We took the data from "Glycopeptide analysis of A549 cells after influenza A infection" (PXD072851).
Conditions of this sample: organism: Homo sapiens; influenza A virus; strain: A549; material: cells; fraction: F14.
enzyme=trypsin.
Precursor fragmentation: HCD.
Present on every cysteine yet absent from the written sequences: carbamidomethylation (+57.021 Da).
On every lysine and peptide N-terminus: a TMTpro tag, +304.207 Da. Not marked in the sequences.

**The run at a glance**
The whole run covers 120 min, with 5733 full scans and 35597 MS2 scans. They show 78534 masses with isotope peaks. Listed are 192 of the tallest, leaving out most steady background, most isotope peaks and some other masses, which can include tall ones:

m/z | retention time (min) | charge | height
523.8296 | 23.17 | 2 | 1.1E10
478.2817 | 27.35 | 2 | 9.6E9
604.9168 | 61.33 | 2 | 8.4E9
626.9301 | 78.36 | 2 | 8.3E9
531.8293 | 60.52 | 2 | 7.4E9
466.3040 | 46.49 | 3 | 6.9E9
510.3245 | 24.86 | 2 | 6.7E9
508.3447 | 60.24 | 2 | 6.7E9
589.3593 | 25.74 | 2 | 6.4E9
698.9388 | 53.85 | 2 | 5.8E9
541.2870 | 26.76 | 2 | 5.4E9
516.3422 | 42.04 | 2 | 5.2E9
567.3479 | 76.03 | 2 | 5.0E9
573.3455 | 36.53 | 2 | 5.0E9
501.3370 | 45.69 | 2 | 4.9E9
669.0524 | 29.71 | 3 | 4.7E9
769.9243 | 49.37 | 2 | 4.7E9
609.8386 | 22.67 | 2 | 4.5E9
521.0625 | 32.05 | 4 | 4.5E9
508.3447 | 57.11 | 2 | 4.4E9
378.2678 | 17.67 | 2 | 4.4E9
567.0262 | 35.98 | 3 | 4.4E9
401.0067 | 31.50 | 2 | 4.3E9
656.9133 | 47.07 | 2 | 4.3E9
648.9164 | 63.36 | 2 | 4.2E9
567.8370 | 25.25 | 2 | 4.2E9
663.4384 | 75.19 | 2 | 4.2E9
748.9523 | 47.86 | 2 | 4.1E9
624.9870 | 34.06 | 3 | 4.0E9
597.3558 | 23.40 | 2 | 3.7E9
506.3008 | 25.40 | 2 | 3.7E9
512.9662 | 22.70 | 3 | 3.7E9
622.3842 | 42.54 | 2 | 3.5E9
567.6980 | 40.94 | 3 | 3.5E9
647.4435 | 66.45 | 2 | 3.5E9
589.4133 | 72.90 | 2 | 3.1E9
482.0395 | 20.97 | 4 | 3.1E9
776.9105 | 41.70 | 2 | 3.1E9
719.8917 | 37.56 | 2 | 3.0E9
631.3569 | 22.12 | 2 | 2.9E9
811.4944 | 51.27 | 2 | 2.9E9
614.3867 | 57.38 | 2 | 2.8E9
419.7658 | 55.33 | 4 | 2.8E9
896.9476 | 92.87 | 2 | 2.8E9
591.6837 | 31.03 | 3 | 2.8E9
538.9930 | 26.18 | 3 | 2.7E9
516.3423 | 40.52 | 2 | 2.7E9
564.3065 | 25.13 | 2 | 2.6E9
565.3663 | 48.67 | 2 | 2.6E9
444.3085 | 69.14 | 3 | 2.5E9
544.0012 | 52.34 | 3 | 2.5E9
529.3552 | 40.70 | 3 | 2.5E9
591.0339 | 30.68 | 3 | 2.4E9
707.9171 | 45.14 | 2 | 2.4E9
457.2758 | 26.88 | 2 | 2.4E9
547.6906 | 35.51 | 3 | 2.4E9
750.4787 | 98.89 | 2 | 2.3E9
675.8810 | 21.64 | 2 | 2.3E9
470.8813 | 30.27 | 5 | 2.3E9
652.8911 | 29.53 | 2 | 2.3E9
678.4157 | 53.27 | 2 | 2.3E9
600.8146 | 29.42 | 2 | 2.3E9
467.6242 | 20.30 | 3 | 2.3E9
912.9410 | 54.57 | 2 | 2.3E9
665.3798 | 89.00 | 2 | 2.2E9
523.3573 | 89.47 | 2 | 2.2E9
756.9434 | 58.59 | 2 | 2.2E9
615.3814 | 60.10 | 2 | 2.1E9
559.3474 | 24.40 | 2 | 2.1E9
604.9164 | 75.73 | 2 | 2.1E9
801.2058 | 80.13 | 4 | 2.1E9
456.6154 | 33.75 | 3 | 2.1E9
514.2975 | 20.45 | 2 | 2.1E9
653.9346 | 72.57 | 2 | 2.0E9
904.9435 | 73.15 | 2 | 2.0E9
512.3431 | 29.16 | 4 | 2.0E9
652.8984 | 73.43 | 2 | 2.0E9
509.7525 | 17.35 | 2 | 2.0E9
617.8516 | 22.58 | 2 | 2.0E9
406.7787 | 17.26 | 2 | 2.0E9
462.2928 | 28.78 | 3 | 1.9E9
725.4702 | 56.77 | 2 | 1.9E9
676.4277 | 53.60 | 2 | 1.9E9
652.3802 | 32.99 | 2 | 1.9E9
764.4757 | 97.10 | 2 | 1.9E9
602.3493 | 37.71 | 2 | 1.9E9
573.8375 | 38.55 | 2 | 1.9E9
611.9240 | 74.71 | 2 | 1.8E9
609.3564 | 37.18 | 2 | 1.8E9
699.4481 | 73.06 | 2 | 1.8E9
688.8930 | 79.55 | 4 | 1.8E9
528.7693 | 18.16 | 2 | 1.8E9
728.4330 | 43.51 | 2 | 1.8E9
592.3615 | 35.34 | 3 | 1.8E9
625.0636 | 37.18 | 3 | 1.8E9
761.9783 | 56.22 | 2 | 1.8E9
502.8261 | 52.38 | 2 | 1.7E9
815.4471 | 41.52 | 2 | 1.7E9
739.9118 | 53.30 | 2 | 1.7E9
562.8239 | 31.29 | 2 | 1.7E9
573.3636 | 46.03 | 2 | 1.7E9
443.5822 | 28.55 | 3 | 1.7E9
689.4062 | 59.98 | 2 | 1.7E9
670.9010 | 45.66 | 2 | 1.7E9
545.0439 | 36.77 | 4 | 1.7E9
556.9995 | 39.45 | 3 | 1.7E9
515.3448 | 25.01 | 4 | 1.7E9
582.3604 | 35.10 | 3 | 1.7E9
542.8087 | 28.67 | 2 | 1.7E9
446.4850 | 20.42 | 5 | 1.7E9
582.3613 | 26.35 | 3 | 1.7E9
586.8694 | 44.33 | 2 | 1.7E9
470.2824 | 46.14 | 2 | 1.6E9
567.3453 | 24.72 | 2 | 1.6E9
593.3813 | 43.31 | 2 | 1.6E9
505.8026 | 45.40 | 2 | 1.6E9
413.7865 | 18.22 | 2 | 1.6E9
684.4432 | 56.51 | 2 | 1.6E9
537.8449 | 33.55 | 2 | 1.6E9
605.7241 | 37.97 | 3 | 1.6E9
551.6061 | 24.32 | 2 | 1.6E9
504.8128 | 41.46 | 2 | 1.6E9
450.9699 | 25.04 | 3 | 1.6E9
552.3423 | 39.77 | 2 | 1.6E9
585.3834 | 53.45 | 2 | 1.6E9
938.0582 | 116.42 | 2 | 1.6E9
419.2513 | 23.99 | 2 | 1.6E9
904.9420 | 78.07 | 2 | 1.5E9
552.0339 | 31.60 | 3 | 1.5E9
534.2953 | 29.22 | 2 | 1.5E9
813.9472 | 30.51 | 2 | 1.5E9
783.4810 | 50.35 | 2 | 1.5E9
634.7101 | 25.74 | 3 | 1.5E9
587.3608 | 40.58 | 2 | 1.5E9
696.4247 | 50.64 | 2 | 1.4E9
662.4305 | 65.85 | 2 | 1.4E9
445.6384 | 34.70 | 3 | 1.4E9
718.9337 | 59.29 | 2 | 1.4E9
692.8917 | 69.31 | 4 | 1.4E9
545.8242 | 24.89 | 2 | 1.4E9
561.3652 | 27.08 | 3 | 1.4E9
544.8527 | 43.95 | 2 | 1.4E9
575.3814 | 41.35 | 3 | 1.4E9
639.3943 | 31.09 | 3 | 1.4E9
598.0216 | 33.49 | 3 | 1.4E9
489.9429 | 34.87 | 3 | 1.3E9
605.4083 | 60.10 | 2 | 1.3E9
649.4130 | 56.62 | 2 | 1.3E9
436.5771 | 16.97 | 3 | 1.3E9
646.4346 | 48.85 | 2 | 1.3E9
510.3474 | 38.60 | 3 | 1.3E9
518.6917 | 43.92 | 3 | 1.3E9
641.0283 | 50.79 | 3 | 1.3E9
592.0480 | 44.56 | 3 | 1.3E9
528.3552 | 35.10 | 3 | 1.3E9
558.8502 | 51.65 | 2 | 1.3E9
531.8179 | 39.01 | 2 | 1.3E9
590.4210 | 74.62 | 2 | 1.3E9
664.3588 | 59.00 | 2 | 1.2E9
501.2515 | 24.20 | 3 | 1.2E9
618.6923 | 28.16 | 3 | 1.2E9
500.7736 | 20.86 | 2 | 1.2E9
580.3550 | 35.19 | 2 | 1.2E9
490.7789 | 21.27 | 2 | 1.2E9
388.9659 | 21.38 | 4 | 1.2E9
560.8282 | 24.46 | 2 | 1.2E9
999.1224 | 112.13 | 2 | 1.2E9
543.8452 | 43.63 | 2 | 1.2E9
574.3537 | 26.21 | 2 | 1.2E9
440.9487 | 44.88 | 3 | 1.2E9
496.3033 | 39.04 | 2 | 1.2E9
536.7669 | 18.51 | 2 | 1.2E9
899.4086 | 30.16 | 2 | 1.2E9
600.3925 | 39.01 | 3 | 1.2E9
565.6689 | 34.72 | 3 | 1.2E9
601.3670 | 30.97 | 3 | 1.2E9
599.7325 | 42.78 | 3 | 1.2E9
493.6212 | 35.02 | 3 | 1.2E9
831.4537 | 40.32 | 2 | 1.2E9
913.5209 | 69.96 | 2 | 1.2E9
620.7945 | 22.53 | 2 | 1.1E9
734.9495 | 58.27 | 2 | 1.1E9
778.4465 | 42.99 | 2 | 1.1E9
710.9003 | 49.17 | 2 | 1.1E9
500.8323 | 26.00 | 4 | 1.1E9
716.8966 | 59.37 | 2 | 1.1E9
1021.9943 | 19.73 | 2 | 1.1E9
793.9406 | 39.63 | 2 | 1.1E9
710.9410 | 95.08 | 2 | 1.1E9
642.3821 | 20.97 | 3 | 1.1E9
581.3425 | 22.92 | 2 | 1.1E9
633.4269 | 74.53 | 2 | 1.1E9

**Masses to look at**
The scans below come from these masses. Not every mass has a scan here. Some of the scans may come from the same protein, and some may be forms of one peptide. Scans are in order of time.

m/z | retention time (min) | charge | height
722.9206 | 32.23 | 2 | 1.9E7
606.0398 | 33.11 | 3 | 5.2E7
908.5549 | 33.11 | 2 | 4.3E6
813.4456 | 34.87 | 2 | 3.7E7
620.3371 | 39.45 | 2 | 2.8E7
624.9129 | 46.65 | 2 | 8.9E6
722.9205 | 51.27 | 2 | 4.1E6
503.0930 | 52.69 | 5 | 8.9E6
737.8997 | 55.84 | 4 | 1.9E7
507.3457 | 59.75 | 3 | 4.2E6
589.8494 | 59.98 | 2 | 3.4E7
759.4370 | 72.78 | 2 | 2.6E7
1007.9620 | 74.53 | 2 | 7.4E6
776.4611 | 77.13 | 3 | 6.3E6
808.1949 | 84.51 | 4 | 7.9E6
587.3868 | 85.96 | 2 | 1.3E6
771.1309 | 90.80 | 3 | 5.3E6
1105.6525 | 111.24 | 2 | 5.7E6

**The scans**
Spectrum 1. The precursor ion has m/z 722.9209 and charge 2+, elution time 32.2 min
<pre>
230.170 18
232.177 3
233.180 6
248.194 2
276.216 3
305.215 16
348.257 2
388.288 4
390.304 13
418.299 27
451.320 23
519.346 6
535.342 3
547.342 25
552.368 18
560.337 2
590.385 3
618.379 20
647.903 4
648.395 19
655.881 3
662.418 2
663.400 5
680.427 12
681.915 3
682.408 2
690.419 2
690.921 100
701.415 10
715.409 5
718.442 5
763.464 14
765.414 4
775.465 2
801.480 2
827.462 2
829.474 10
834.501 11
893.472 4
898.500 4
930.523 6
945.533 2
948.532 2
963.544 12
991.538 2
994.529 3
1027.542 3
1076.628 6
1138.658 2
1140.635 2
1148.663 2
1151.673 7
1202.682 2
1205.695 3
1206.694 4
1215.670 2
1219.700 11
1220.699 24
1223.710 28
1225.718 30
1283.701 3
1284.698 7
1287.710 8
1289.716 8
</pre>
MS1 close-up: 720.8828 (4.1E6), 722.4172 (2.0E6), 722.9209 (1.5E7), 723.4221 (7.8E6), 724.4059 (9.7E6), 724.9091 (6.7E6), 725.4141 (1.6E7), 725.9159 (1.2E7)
Peak identities:
- 451.320: y1 +K
- 552.368: y2 +T
- 680.427: y3 +Q
- 827.462: y4 +M[+15.9949]
- 898.500: y5 +A
- 1027.542: y6 +E
- 418.299: b1 +L
- 547.342: b2 +E
- 618.379: b3 +A
- 765.414: b4 +M[+15.9949]
- 893.472: b5 +Q
- 994.529: b6 +T
- 535.342: y2-NH3
- 662.418: y3-H2O
- 663.400: y3-NH3
- 763.464: y4-CH4SO
- 834.501: y5-CH4SO
- 963.544: y6-CH4SO
- 701.415: b4-CH4SO
- 829.474: b5-CH4SO
- 930.523: b6-CH4SO
- 390.304: a1
- 519.346: a2
- 590.385: a3
- 690.921: p-CH4SO++
- 305.215: cleaved tag
Possible sequences:
- LEAM[+15.9949]QTK 99%

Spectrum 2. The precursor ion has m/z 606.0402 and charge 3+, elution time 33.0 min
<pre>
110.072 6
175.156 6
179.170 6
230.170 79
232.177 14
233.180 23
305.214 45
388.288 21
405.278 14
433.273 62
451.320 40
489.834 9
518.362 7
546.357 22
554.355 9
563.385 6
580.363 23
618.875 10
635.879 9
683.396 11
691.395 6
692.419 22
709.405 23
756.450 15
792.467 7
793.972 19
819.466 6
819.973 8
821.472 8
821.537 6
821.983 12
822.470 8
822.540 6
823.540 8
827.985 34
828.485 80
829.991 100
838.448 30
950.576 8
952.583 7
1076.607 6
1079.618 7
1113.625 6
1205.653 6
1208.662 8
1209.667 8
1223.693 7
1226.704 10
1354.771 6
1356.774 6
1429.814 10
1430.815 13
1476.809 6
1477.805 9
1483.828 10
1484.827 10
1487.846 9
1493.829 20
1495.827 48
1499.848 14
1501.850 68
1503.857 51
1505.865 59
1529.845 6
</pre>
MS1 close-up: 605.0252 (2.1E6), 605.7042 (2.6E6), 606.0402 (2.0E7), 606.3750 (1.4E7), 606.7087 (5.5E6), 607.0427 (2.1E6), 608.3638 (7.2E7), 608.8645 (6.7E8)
Peak identities:
- 451.320: y1 +K
- 580.363: y2 +E
- 709.405: y3 +E
- 838.448: y4 +E
- 635.879: y5++ +K
- 692.419: y6++ +L
- 433.273: b1 +Q
- 546.357: b2 +L
- 489.834: b3++ +K
- 554.355: b4++ +E
- 618.875: b5++ +E
- 683.396: b6++ +E
- 691.395: y3-H2O
- 405.278: a1
- 518.362: a2
- 305.214: cleaved tag
Possible sequences:
- QLKEEEK 99%

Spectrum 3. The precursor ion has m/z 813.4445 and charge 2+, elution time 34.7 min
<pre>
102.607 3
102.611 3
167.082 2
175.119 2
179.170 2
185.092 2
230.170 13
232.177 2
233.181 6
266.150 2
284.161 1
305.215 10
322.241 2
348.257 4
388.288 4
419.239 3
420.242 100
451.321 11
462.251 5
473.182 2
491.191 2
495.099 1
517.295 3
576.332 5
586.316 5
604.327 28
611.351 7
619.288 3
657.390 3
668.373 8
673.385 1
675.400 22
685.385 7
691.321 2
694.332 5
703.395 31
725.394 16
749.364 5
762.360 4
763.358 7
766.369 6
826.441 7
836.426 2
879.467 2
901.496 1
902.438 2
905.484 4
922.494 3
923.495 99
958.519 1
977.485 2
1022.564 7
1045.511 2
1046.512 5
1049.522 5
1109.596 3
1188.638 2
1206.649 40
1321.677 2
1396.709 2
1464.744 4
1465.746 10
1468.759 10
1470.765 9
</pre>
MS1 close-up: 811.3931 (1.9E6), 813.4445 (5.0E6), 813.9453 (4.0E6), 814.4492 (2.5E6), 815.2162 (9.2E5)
Peak identities:
- 451.321: y1 +K
- 611.351: y2 +C
- 668.373: y3 +G
- 725.394: y4 +G
- 826.441: y5 +T
- 923.495: y6 +P
- 462.251: y6++
- 1022.564: y7 +V
- 1109.596: y8 +S
- 1206.649: y9 +P
- 420.242: b1 +D
- 517.295: b2 +P
- 604.327: b3 +S
- 703.395: b4 +V
- 901.496: b6 +PT
- 958.519: b7 +G
- 905.484: y6-H2O
- 1188.638: y9-H2O
- 586.316: b3-H2O
- 685.385: b4-H2O
- 576.332: a3
- 675.400: a4
- 167.082: internal-PS-H2O
- 185.092: internal-PS
- 266.150: internal-PSV-H2O
- 284.161: internal-PSV
- 473.182: internal-PTGGC
- 305.215: cleaved tag
Possible sequences:
- DPSVPTGGCK 99%

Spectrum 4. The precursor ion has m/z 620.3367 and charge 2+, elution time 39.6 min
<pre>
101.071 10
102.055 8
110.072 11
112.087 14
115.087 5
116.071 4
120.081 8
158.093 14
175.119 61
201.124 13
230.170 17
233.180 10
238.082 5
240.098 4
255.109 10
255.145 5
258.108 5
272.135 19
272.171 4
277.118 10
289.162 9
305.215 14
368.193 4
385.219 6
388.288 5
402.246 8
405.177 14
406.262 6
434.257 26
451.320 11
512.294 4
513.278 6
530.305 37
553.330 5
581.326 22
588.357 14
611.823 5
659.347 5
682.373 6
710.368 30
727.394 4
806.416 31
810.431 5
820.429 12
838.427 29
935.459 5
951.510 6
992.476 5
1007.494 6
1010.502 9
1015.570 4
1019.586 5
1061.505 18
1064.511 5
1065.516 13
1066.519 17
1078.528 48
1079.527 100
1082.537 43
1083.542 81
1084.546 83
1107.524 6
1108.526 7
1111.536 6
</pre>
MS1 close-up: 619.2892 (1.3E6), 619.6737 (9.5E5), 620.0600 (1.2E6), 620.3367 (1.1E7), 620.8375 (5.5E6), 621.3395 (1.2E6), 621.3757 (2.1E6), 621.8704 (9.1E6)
Peak identities:
- 175.119: y1 +R
- 289.162: y2 +N
- 402.246: y3 +L
- 530.305: y4 +Q
- 659.347: y5 +E
- 806.416: y6 +F
- 434.257: b1 +E
- 581.326: b2 +F
- 710.368: b3 +E
- 838.427: b4 +Q
- 951.510: b5 +L
- 158.093: y1-NH3
- 272.135: y2-NH3
- 385.219: y3-NH3
- 512.294: y4-H2O
- 513.278: y4-NH3
- 406.262: a1
- 553.330: a2
- 682.373: a3
- 810.431: a4
- 611.823: p-NH3++
- 405.177: internal-FEQ
- 101.071: immonium Q
- 102.055: immonium E
- 112.087: immonium R-NH3
- 120.081: immonium F
- 305.215: cleaved tag
Possible sequences:
- EFEQLNR 99%

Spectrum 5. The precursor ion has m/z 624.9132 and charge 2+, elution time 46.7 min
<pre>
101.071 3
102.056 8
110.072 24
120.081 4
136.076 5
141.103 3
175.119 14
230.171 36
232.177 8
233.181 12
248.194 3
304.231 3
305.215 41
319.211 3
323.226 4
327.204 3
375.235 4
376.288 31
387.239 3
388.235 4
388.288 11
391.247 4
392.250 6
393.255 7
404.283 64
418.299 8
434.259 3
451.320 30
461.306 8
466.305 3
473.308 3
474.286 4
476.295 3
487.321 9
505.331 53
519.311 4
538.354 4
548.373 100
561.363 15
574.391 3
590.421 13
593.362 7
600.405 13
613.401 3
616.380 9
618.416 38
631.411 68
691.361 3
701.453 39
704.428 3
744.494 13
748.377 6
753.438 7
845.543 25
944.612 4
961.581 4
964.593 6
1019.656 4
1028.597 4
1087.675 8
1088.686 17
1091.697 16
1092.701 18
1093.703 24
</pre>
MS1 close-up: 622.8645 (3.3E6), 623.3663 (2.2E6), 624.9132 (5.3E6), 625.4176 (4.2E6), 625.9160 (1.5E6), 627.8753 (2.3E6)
Peak identities: none
Possible sequences: unidentified

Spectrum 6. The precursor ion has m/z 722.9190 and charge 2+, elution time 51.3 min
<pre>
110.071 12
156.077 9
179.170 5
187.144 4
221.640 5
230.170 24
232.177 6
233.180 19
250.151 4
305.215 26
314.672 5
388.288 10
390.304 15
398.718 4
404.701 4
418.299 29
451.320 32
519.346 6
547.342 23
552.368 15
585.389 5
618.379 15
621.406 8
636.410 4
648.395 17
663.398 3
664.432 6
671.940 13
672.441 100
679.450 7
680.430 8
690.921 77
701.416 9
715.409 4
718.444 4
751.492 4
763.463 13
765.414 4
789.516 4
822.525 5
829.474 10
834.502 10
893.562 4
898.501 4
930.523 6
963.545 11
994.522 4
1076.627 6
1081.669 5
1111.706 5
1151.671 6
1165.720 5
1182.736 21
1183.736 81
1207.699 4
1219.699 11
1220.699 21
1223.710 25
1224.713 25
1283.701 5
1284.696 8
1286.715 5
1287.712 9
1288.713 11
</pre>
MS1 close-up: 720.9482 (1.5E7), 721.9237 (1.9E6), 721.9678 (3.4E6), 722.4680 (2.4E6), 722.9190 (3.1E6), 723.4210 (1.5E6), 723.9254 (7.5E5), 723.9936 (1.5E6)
The same precursor as scan 1, but 19 min later. The peaks in common include scan 1's b2, b3, b4, b6, y1, y2, y3 and y5.
Peak identities:
- 451.320: y1 +K
- 552.368: y2 +T
- 680.430: y3 +Q
- 898.501: y5 +AM[+15.9949]
- 418.299: b1 +L
- 547.342: b2 +E
- 618.379: b3 +A
- 765.414: b4 +M[+15.9949]
- 994.522: b6 +QT
- 663.398: y3-NH3
- 763.463: y4-CH4SO
- 834.502: y5-CH4SO
- 963.545: y6-CH4SO
- 701.416: b4-CH4SO
- 829.474: b5-CH4SO
- 930.523: b6-CH4SO
- 390.304: a1
- 519.346: a2
- 690.921: p-CH4SO++
- 305.215: cleaved tag
Possible sequences:
- LEAM[+15.9949]QTK 99%

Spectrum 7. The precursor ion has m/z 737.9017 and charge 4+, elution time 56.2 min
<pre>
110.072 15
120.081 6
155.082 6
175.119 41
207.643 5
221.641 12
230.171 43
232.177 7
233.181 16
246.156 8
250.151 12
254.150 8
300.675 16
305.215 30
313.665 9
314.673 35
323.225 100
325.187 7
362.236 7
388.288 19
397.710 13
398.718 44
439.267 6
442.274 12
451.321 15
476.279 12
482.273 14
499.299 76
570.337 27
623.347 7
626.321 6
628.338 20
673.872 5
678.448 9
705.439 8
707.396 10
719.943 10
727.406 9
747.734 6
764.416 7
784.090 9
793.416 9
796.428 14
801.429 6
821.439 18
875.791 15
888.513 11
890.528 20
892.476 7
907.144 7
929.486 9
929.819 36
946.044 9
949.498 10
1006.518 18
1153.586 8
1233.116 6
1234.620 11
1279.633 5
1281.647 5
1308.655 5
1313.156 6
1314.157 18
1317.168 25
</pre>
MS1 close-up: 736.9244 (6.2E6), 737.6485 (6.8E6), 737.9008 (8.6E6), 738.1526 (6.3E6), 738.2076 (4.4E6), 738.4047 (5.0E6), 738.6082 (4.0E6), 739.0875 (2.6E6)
Peak identities: none
Possible sequences: unidentified

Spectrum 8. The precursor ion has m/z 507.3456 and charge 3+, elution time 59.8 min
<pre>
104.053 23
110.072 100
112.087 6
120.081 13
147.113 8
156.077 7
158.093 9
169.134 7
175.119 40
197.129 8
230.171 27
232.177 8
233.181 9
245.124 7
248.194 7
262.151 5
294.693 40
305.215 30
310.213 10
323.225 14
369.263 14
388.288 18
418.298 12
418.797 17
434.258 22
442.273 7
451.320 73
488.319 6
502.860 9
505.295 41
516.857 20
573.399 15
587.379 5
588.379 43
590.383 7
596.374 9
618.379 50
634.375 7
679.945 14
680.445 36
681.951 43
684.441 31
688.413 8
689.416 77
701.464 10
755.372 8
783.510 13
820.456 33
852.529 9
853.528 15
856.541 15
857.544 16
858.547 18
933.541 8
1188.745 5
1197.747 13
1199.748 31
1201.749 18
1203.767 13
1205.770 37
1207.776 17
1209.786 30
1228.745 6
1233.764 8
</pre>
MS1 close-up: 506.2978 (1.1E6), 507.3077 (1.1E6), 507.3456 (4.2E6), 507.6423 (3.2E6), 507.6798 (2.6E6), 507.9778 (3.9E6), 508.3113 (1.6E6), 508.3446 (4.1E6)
Peak identities:
- 175.119: y1 +R
- 262.151: y2 +S
- 488.319: y4 +LL
- 684.441: y6 +PV
- 783.510: y7 +V
- 369.263: b1++ +K
- 418.797: b2++ +V
- 516.857: b4++ +PV
- 573.399: b5++ +L
- 158.093: y1-NH3
- 245.124: y2-NH3
- 112.087: immonium R-NH3
- 305.215: cleaved tag
Possible sequences:
- KVPVLLSR 90%
Likely co-fragmented peptide: EAIAMLHK, 3+, precursor 507.64. Ions: y1 451.320, b2 505.295, y2 588.379, b3 618.379, b4 689.416, y3 701.464, b5 820.456, b6 933.541

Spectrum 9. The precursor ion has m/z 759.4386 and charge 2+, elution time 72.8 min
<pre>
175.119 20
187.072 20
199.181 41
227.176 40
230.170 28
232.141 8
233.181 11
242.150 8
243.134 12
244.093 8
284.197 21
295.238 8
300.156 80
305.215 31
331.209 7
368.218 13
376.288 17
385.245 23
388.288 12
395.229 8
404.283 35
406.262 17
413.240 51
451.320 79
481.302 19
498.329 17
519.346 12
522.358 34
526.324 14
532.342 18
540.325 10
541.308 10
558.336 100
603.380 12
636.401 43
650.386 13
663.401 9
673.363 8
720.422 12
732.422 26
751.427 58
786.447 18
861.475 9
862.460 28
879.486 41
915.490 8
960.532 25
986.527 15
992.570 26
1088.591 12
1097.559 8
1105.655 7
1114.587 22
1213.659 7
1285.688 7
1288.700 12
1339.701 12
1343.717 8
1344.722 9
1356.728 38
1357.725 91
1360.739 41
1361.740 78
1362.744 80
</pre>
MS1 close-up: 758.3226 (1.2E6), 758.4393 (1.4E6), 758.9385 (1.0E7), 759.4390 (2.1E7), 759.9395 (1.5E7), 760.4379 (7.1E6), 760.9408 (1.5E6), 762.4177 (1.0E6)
Peak identities:
- 175.119: y1 +R
- 232.141: y2 +G
- 331.209: y3 +V
- 558.336: y5 +QV
- 673.363: y6 +D
- 786.447: y7 +L
- 915.490: y8 +E
- 986.527: y9 +A
- 1114.587: y10 +Q
- 404.283: b1 +V
- 532.342: b2 +Q
- 603.380: b3 +A
- 732.422: b4 +E
- 960.532: b6 +LD
- 1088.591: b7 +Q
- 541.308: y5-NH3
- 1097.559: y10-NH3
- 376.288: a1
- 305.215: cleaved tag
Possible sequences:
- VQAELDQVVGR 99%

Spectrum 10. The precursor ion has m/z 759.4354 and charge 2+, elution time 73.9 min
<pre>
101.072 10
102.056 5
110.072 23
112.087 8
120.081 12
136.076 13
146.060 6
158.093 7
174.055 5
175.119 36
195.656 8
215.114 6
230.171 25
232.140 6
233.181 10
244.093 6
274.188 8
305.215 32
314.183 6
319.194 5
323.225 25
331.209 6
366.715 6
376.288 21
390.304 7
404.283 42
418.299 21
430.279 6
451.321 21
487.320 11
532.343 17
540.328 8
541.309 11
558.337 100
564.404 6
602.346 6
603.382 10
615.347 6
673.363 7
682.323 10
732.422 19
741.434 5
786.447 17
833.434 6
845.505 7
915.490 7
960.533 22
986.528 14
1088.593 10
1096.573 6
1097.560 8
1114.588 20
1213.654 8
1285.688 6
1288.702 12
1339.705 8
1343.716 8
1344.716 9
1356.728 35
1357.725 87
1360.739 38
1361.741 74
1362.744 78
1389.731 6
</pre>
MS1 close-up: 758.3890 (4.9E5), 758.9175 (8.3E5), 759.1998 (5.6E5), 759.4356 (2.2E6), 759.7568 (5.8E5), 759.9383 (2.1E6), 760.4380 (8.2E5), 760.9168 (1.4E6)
The same precursor as scan 9. The peaks in common include that scan's y2, y3, y5, y6, y7, y8, y9 and y10.
Peak identities:
- 175.119: y1 +R
- 232.140: y2 +G
- 331.209: y3 +V
- 430.279: y4 +V
- 558.337: y5 +Q
- 673.363: y6 +D
- 786.447: y7 +L
- 915.490: y8 +E
- 986.528: y9 +A
- 1114.588: y10 +Q
- 404.283: b1 +V
- 532.343: b2 +Q
- 603.382: b3 +A
- 732.422: b4 +E
- 845.505: b5 +L
- 960.533: b6 +D
- 1088.593: b7 +Q
- 158.093: y1-NH3
- 215.114: y2-NH3
- 314.183: y3-NH3
- 541.309: y5-NH3
- 1096.573: y10-H2O
- 1097.560: y10-NH3
- 376.288: a1
- 101.072: immonium Q
- 102.056: immonium E
- 112.087: immonium R-NH3
- 305.215: cleaved tag
Possible sequences:
- VQAELDQVVGR 99%

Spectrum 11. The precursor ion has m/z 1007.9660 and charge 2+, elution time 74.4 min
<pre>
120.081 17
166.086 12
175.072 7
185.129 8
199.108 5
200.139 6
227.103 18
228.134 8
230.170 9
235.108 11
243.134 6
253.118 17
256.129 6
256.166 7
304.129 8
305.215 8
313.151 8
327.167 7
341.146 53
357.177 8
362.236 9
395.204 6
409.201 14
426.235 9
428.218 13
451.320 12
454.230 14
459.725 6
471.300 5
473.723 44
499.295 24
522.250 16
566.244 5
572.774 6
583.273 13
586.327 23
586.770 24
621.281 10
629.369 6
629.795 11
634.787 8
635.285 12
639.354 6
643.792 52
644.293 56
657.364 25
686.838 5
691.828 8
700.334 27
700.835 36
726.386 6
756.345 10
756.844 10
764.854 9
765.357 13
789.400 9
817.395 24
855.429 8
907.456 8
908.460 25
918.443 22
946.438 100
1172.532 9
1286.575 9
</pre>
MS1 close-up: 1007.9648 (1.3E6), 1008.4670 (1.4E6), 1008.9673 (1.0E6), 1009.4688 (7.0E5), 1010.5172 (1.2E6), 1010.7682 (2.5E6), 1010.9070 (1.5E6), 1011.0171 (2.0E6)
Peak identities:
- 166.086: y1 +F
- 253.118: y2 +S
- 362.236: b1 +G
- 499.295: b2 +H
- 586.327: b3 +S
- 657.364: b4 +A
- 817.395: b5 +C
- 946.438: b6 +E
- 522.250: b7++ +P
- 1172.532: b8 +E
- 586.770: b8++
- 1286.575: b9 +N
- 643.792: b9++
- 700.334: b10++ +L
- 764.854: b11++ +E
- 235.108: y2-H2O
- 639.354: b4-H2O
- 634.787: b9-H2O++
- 635.285: b9-NH3++
- 756.345: b11-NH3++
- 471.300: a2
- 629.369: a4
- 789.400: a5
- 918.443: a6
- 175.072: internal-SS
- 199.108: internal-EP-CO
- 200.139: internal-NL-CO
- 227.103: internal-EP
- 228.134: internal-NL
- 243.134: internal-LE
- 341.146: internal-PEN
- 357.177: internal-ENL
- 454.230: internal-PENL
- 583.273: internal-PENLE
- 120.081: immonium F
- 305.215: cleaved tag
- 644.293: b9++ isotope
- 700.835: b10++ isotope
- 756.844: b11-NH3++ isotope
- 765.357: b11++ isotope
Possible sequences:
- GHSACEPENLEFSSF 99%

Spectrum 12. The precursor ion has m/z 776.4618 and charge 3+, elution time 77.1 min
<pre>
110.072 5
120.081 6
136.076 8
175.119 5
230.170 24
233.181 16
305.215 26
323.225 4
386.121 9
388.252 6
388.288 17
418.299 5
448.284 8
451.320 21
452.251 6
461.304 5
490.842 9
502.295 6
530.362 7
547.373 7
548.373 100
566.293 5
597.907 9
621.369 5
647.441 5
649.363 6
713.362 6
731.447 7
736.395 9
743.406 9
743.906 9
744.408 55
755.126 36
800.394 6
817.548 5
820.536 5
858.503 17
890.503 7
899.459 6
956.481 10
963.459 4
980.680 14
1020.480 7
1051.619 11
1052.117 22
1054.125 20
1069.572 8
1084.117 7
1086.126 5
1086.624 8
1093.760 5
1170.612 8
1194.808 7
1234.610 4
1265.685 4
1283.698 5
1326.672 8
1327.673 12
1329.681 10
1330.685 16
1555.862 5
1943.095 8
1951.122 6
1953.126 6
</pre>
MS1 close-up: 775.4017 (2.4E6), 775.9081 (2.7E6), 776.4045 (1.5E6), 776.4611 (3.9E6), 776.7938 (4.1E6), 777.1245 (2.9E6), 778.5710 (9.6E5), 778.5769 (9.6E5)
Peak identities:
- 451.320: y1 +K
- 548.373: y2 +P
- 980.680: y3 +K
- 490.842: y3++
- 1093.760: y4 +I
- 1194.808: y5 +T
- 597.907: y5++
- 452.251: b1 +M[+15.9949]
- 566.293: b2 +N
- 713.362: b3 +F
- 800.394: b4 +S
- 963.459: b5 +Y
- 1020.480: b6 +G
- 1234.610: b8 +LT
- 890.503: b10++ +IK
- 530.362: y2-H2O
- 502.295: b2-CH4SO
- 649.363: b3-CH4SO
- 736.395: b4-CH4SO
- 899.459: b5-CH4SO
- 956.481: b6-CH4SO
- 1069.572: b7-CH4SO
- 1170.612: b8-CH4SO
- 1283.698: b9-CH4SO
- 1329.681: b9-H2O
- 755.126: p-CH4SO+++
- 647.441: internal-TIK
- 120.081: immonium F
- 136.076: immonium Y
- 305.215: cleaved tag
Possible sequences:
- M[+15.9949]NFSYGLTIKPK 99%

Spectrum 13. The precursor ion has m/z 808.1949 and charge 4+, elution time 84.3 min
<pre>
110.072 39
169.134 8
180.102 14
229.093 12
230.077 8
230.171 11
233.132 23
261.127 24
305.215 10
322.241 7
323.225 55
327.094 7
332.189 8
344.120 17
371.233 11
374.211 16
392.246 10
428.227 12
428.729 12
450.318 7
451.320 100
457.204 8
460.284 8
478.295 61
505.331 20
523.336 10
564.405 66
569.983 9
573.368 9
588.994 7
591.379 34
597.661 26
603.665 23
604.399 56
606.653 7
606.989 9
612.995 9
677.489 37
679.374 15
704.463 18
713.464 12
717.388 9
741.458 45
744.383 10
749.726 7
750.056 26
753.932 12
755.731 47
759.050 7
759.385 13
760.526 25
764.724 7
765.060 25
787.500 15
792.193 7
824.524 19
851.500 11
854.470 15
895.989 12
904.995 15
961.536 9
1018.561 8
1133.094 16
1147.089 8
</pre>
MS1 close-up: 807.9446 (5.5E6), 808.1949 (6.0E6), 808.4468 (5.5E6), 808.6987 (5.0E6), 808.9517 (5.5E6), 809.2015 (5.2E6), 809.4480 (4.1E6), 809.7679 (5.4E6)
Peak identities: none
Possible sequences: not identified

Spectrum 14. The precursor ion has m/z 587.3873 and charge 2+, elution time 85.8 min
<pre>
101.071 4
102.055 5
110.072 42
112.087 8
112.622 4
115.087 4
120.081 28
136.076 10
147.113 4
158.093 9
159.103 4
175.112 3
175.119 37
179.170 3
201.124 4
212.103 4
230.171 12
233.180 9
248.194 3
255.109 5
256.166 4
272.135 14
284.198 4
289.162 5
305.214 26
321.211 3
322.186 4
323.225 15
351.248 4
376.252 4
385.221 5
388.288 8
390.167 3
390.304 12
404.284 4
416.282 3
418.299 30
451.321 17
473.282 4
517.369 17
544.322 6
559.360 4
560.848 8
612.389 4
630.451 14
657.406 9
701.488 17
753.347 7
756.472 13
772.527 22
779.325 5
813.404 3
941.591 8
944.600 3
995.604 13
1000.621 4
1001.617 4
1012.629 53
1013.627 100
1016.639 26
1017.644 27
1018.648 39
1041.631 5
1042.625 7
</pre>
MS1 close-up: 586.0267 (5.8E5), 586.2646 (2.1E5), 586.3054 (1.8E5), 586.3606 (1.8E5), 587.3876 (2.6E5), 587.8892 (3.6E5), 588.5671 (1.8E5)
Peak identities:
- 175.119: y1 +R
- 289.162: y2 +N
- 473.282: y4 +AL
- 544.322: y5 +A
- 657.406: y6 +L
- 756.472: y7 +V
- 418.299: b1 +L
- 517.369: b2 +V
- 630.451: b3 +L
- 701.488: b4 +A
- 772.527: b5 +A
- 158.093: y1-NH3
- 272.135: y2-NH3
- 385.221: y3-NH3
- 390.304: a1
- 256.166: internal-LAA
- 284.198: internal-VLA
- 112.087: immonium R-NH3
- 305.214: cleaved tag
Possible sequences:
- LVLAALNR 99%

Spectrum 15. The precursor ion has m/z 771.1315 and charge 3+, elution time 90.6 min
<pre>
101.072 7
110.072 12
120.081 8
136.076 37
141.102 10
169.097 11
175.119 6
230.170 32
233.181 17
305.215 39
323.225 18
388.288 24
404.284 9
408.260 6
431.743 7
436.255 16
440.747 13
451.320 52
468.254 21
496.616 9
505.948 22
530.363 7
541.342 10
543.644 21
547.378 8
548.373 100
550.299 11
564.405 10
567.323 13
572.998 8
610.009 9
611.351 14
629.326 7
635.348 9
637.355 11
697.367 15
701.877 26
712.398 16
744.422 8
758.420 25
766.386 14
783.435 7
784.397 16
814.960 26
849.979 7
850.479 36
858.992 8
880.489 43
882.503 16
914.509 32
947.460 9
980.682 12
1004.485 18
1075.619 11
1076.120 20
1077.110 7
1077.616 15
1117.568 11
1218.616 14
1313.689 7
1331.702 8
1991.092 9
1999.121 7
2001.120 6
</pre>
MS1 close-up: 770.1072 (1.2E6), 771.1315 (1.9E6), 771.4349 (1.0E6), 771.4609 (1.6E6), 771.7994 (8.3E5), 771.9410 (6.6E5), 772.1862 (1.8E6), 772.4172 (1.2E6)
Against scan 12, the neutral mass is about 15.99 Da lighter. The peaks in common include that scan's y1, y2 and y3. Shifted by that mass: scan 12's b1 to 436.255, b2 to 550.299, b3 to 697.367, b4 to 784.397, b5 to 947.460.
Peak identities:
- 451.320: y1 +K
- 548.373: y2 +P
- 980.682: y3 +K
- 547.378: y4++ +I
- 436.255: b1 +M
- 550.299: b2 +N
- 697.367: b3 +F
- 784.397: b4 +S
- 947.460: b5 +Y
- 1004.485: b6 +G
- 1117.568: b7 +L
- 1218.616: b8 +T
- 1331.702: b9 +I
- 882.503: b10++ +K
- 530.363: y2-H2O
- 766.386: b4-H2O
- 1313.689: b9-H2O
- 408.260: a1
- 120.081: immonium F
- 136.076: immonium Y
- 305.215: cleaved tag
Possible sequences:
- MNFSYGLTIKPK 99%

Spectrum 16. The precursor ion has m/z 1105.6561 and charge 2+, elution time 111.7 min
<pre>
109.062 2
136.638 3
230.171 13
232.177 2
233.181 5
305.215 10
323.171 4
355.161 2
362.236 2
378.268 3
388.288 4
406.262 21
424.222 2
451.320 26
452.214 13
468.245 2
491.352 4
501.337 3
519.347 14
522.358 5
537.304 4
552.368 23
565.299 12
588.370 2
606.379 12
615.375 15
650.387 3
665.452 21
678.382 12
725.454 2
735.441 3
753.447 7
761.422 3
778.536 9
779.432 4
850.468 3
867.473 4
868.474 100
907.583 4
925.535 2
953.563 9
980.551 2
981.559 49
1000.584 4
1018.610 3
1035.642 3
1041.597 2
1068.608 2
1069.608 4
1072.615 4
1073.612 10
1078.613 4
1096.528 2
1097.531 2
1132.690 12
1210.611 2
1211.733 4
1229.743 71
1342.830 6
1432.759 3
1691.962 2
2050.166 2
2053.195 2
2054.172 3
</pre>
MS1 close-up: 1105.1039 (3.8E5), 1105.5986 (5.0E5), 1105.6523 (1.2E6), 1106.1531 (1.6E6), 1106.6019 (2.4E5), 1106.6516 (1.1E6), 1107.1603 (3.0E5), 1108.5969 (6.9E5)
Peak identities:
- 451.320: y1 +K
- 552.368: y2 +T
- 665.452: y3 +L
- 778.536: y4 +I
- 907.583: y5 +E
- 1035.642: y6 +Q
- 1132.690: y7 +P
- 1229.743: y8 +P
- 615.375: y8++
- 1342.830: y9 +I
- 1691.962: y12 +SFD
- 406.262: b1 +T
- 519.347: b2 +I
- 606.379: b3 +S
- 753.447: b4 +F
- 868.474: b5 +D
- 981.559: b6 +I
- 1078.613: b7 +P
- 1432.759: b10 +PQE
- 1018.610: y6-NH3
- 1211.733: y8-H2O
- 501.337: b2-H2O
- 588.370: b3-H2O
- 735.441: b4-H2O
- 850.468: b5-H2O
- 378.268: a1
- 491.352: a2
- 725.454: a4
- 953.563: a6
- 323.171: internal-PPQ
- 355.161: internal-PQE
- 452.214: internal-PPQE
- 468.245: internal-PQEI
- 565.299: internal-PPQEI
- 678.382: internal-PPQEIL
- 305.215: cleaved tag
Possible sequences:
- TISFDIPPQEILTK 99%

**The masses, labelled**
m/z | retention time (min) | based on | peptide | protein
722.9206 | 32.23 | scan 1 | LEAM[+15.9949]QTK | DDX41
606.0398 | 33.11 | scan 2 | QLKEEEK | DDX41
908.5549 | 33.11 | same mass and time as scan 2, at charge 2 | QLKEEEK | DDX41
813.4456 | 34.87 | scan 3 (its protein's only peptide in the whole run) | DPSVPTGGCK | ALDH16A1 (rests on one peptide)
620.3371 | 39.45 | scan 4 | EFEQLNR | CYP1B1
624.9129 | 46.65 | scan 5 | not assigned | -
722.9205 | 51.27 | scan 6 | LEAM[+15.9949]QTK | DDX41
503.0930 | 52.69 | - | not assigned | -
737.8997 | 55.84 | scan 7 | not assigned | -
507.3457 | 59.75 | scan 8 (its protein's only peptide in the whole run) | KVPVLLSR | XRCC3 (rests on one peptide)
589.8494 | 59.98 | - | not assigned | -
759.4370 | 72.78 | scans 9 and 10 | VQAELDQVVGR | CYP1B1
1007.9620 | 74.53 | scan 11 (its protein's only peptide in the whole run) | GHSACEPENLEFSSF | NOB1 (rests on one peptide)
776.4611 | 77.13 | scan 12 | M[+15.9949]NFSYGLTIKPK | CYP1B1
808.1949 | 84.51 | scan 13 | not assigned | -
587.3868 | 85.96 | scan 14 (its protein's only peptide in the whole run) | LVLAALNR | LRRK2 (rests on one peptide)
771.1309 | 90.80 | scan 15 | MNFSYGLTIKPK | CYP1B1
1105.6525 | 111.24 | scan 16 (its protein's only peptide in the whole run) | TISFDIPPQEILTK | STOM (rests on one peptide)

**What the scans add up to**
- Scans 1, 2 and 6: 2 peptides of Probable ATP-dependent RNA helicase DDX41 (DDX41, Q9UJV9). These scans cover residues 109-115 and 598-604 of its 622 residues.
- Scans 4, 9, 10, 12 and 15: 3 peptides of Cytochrome P450 1B1 (CYP1B1, Q16678). These scans cover residues 260-266, 356-366 and 503-514 of its 543 residues.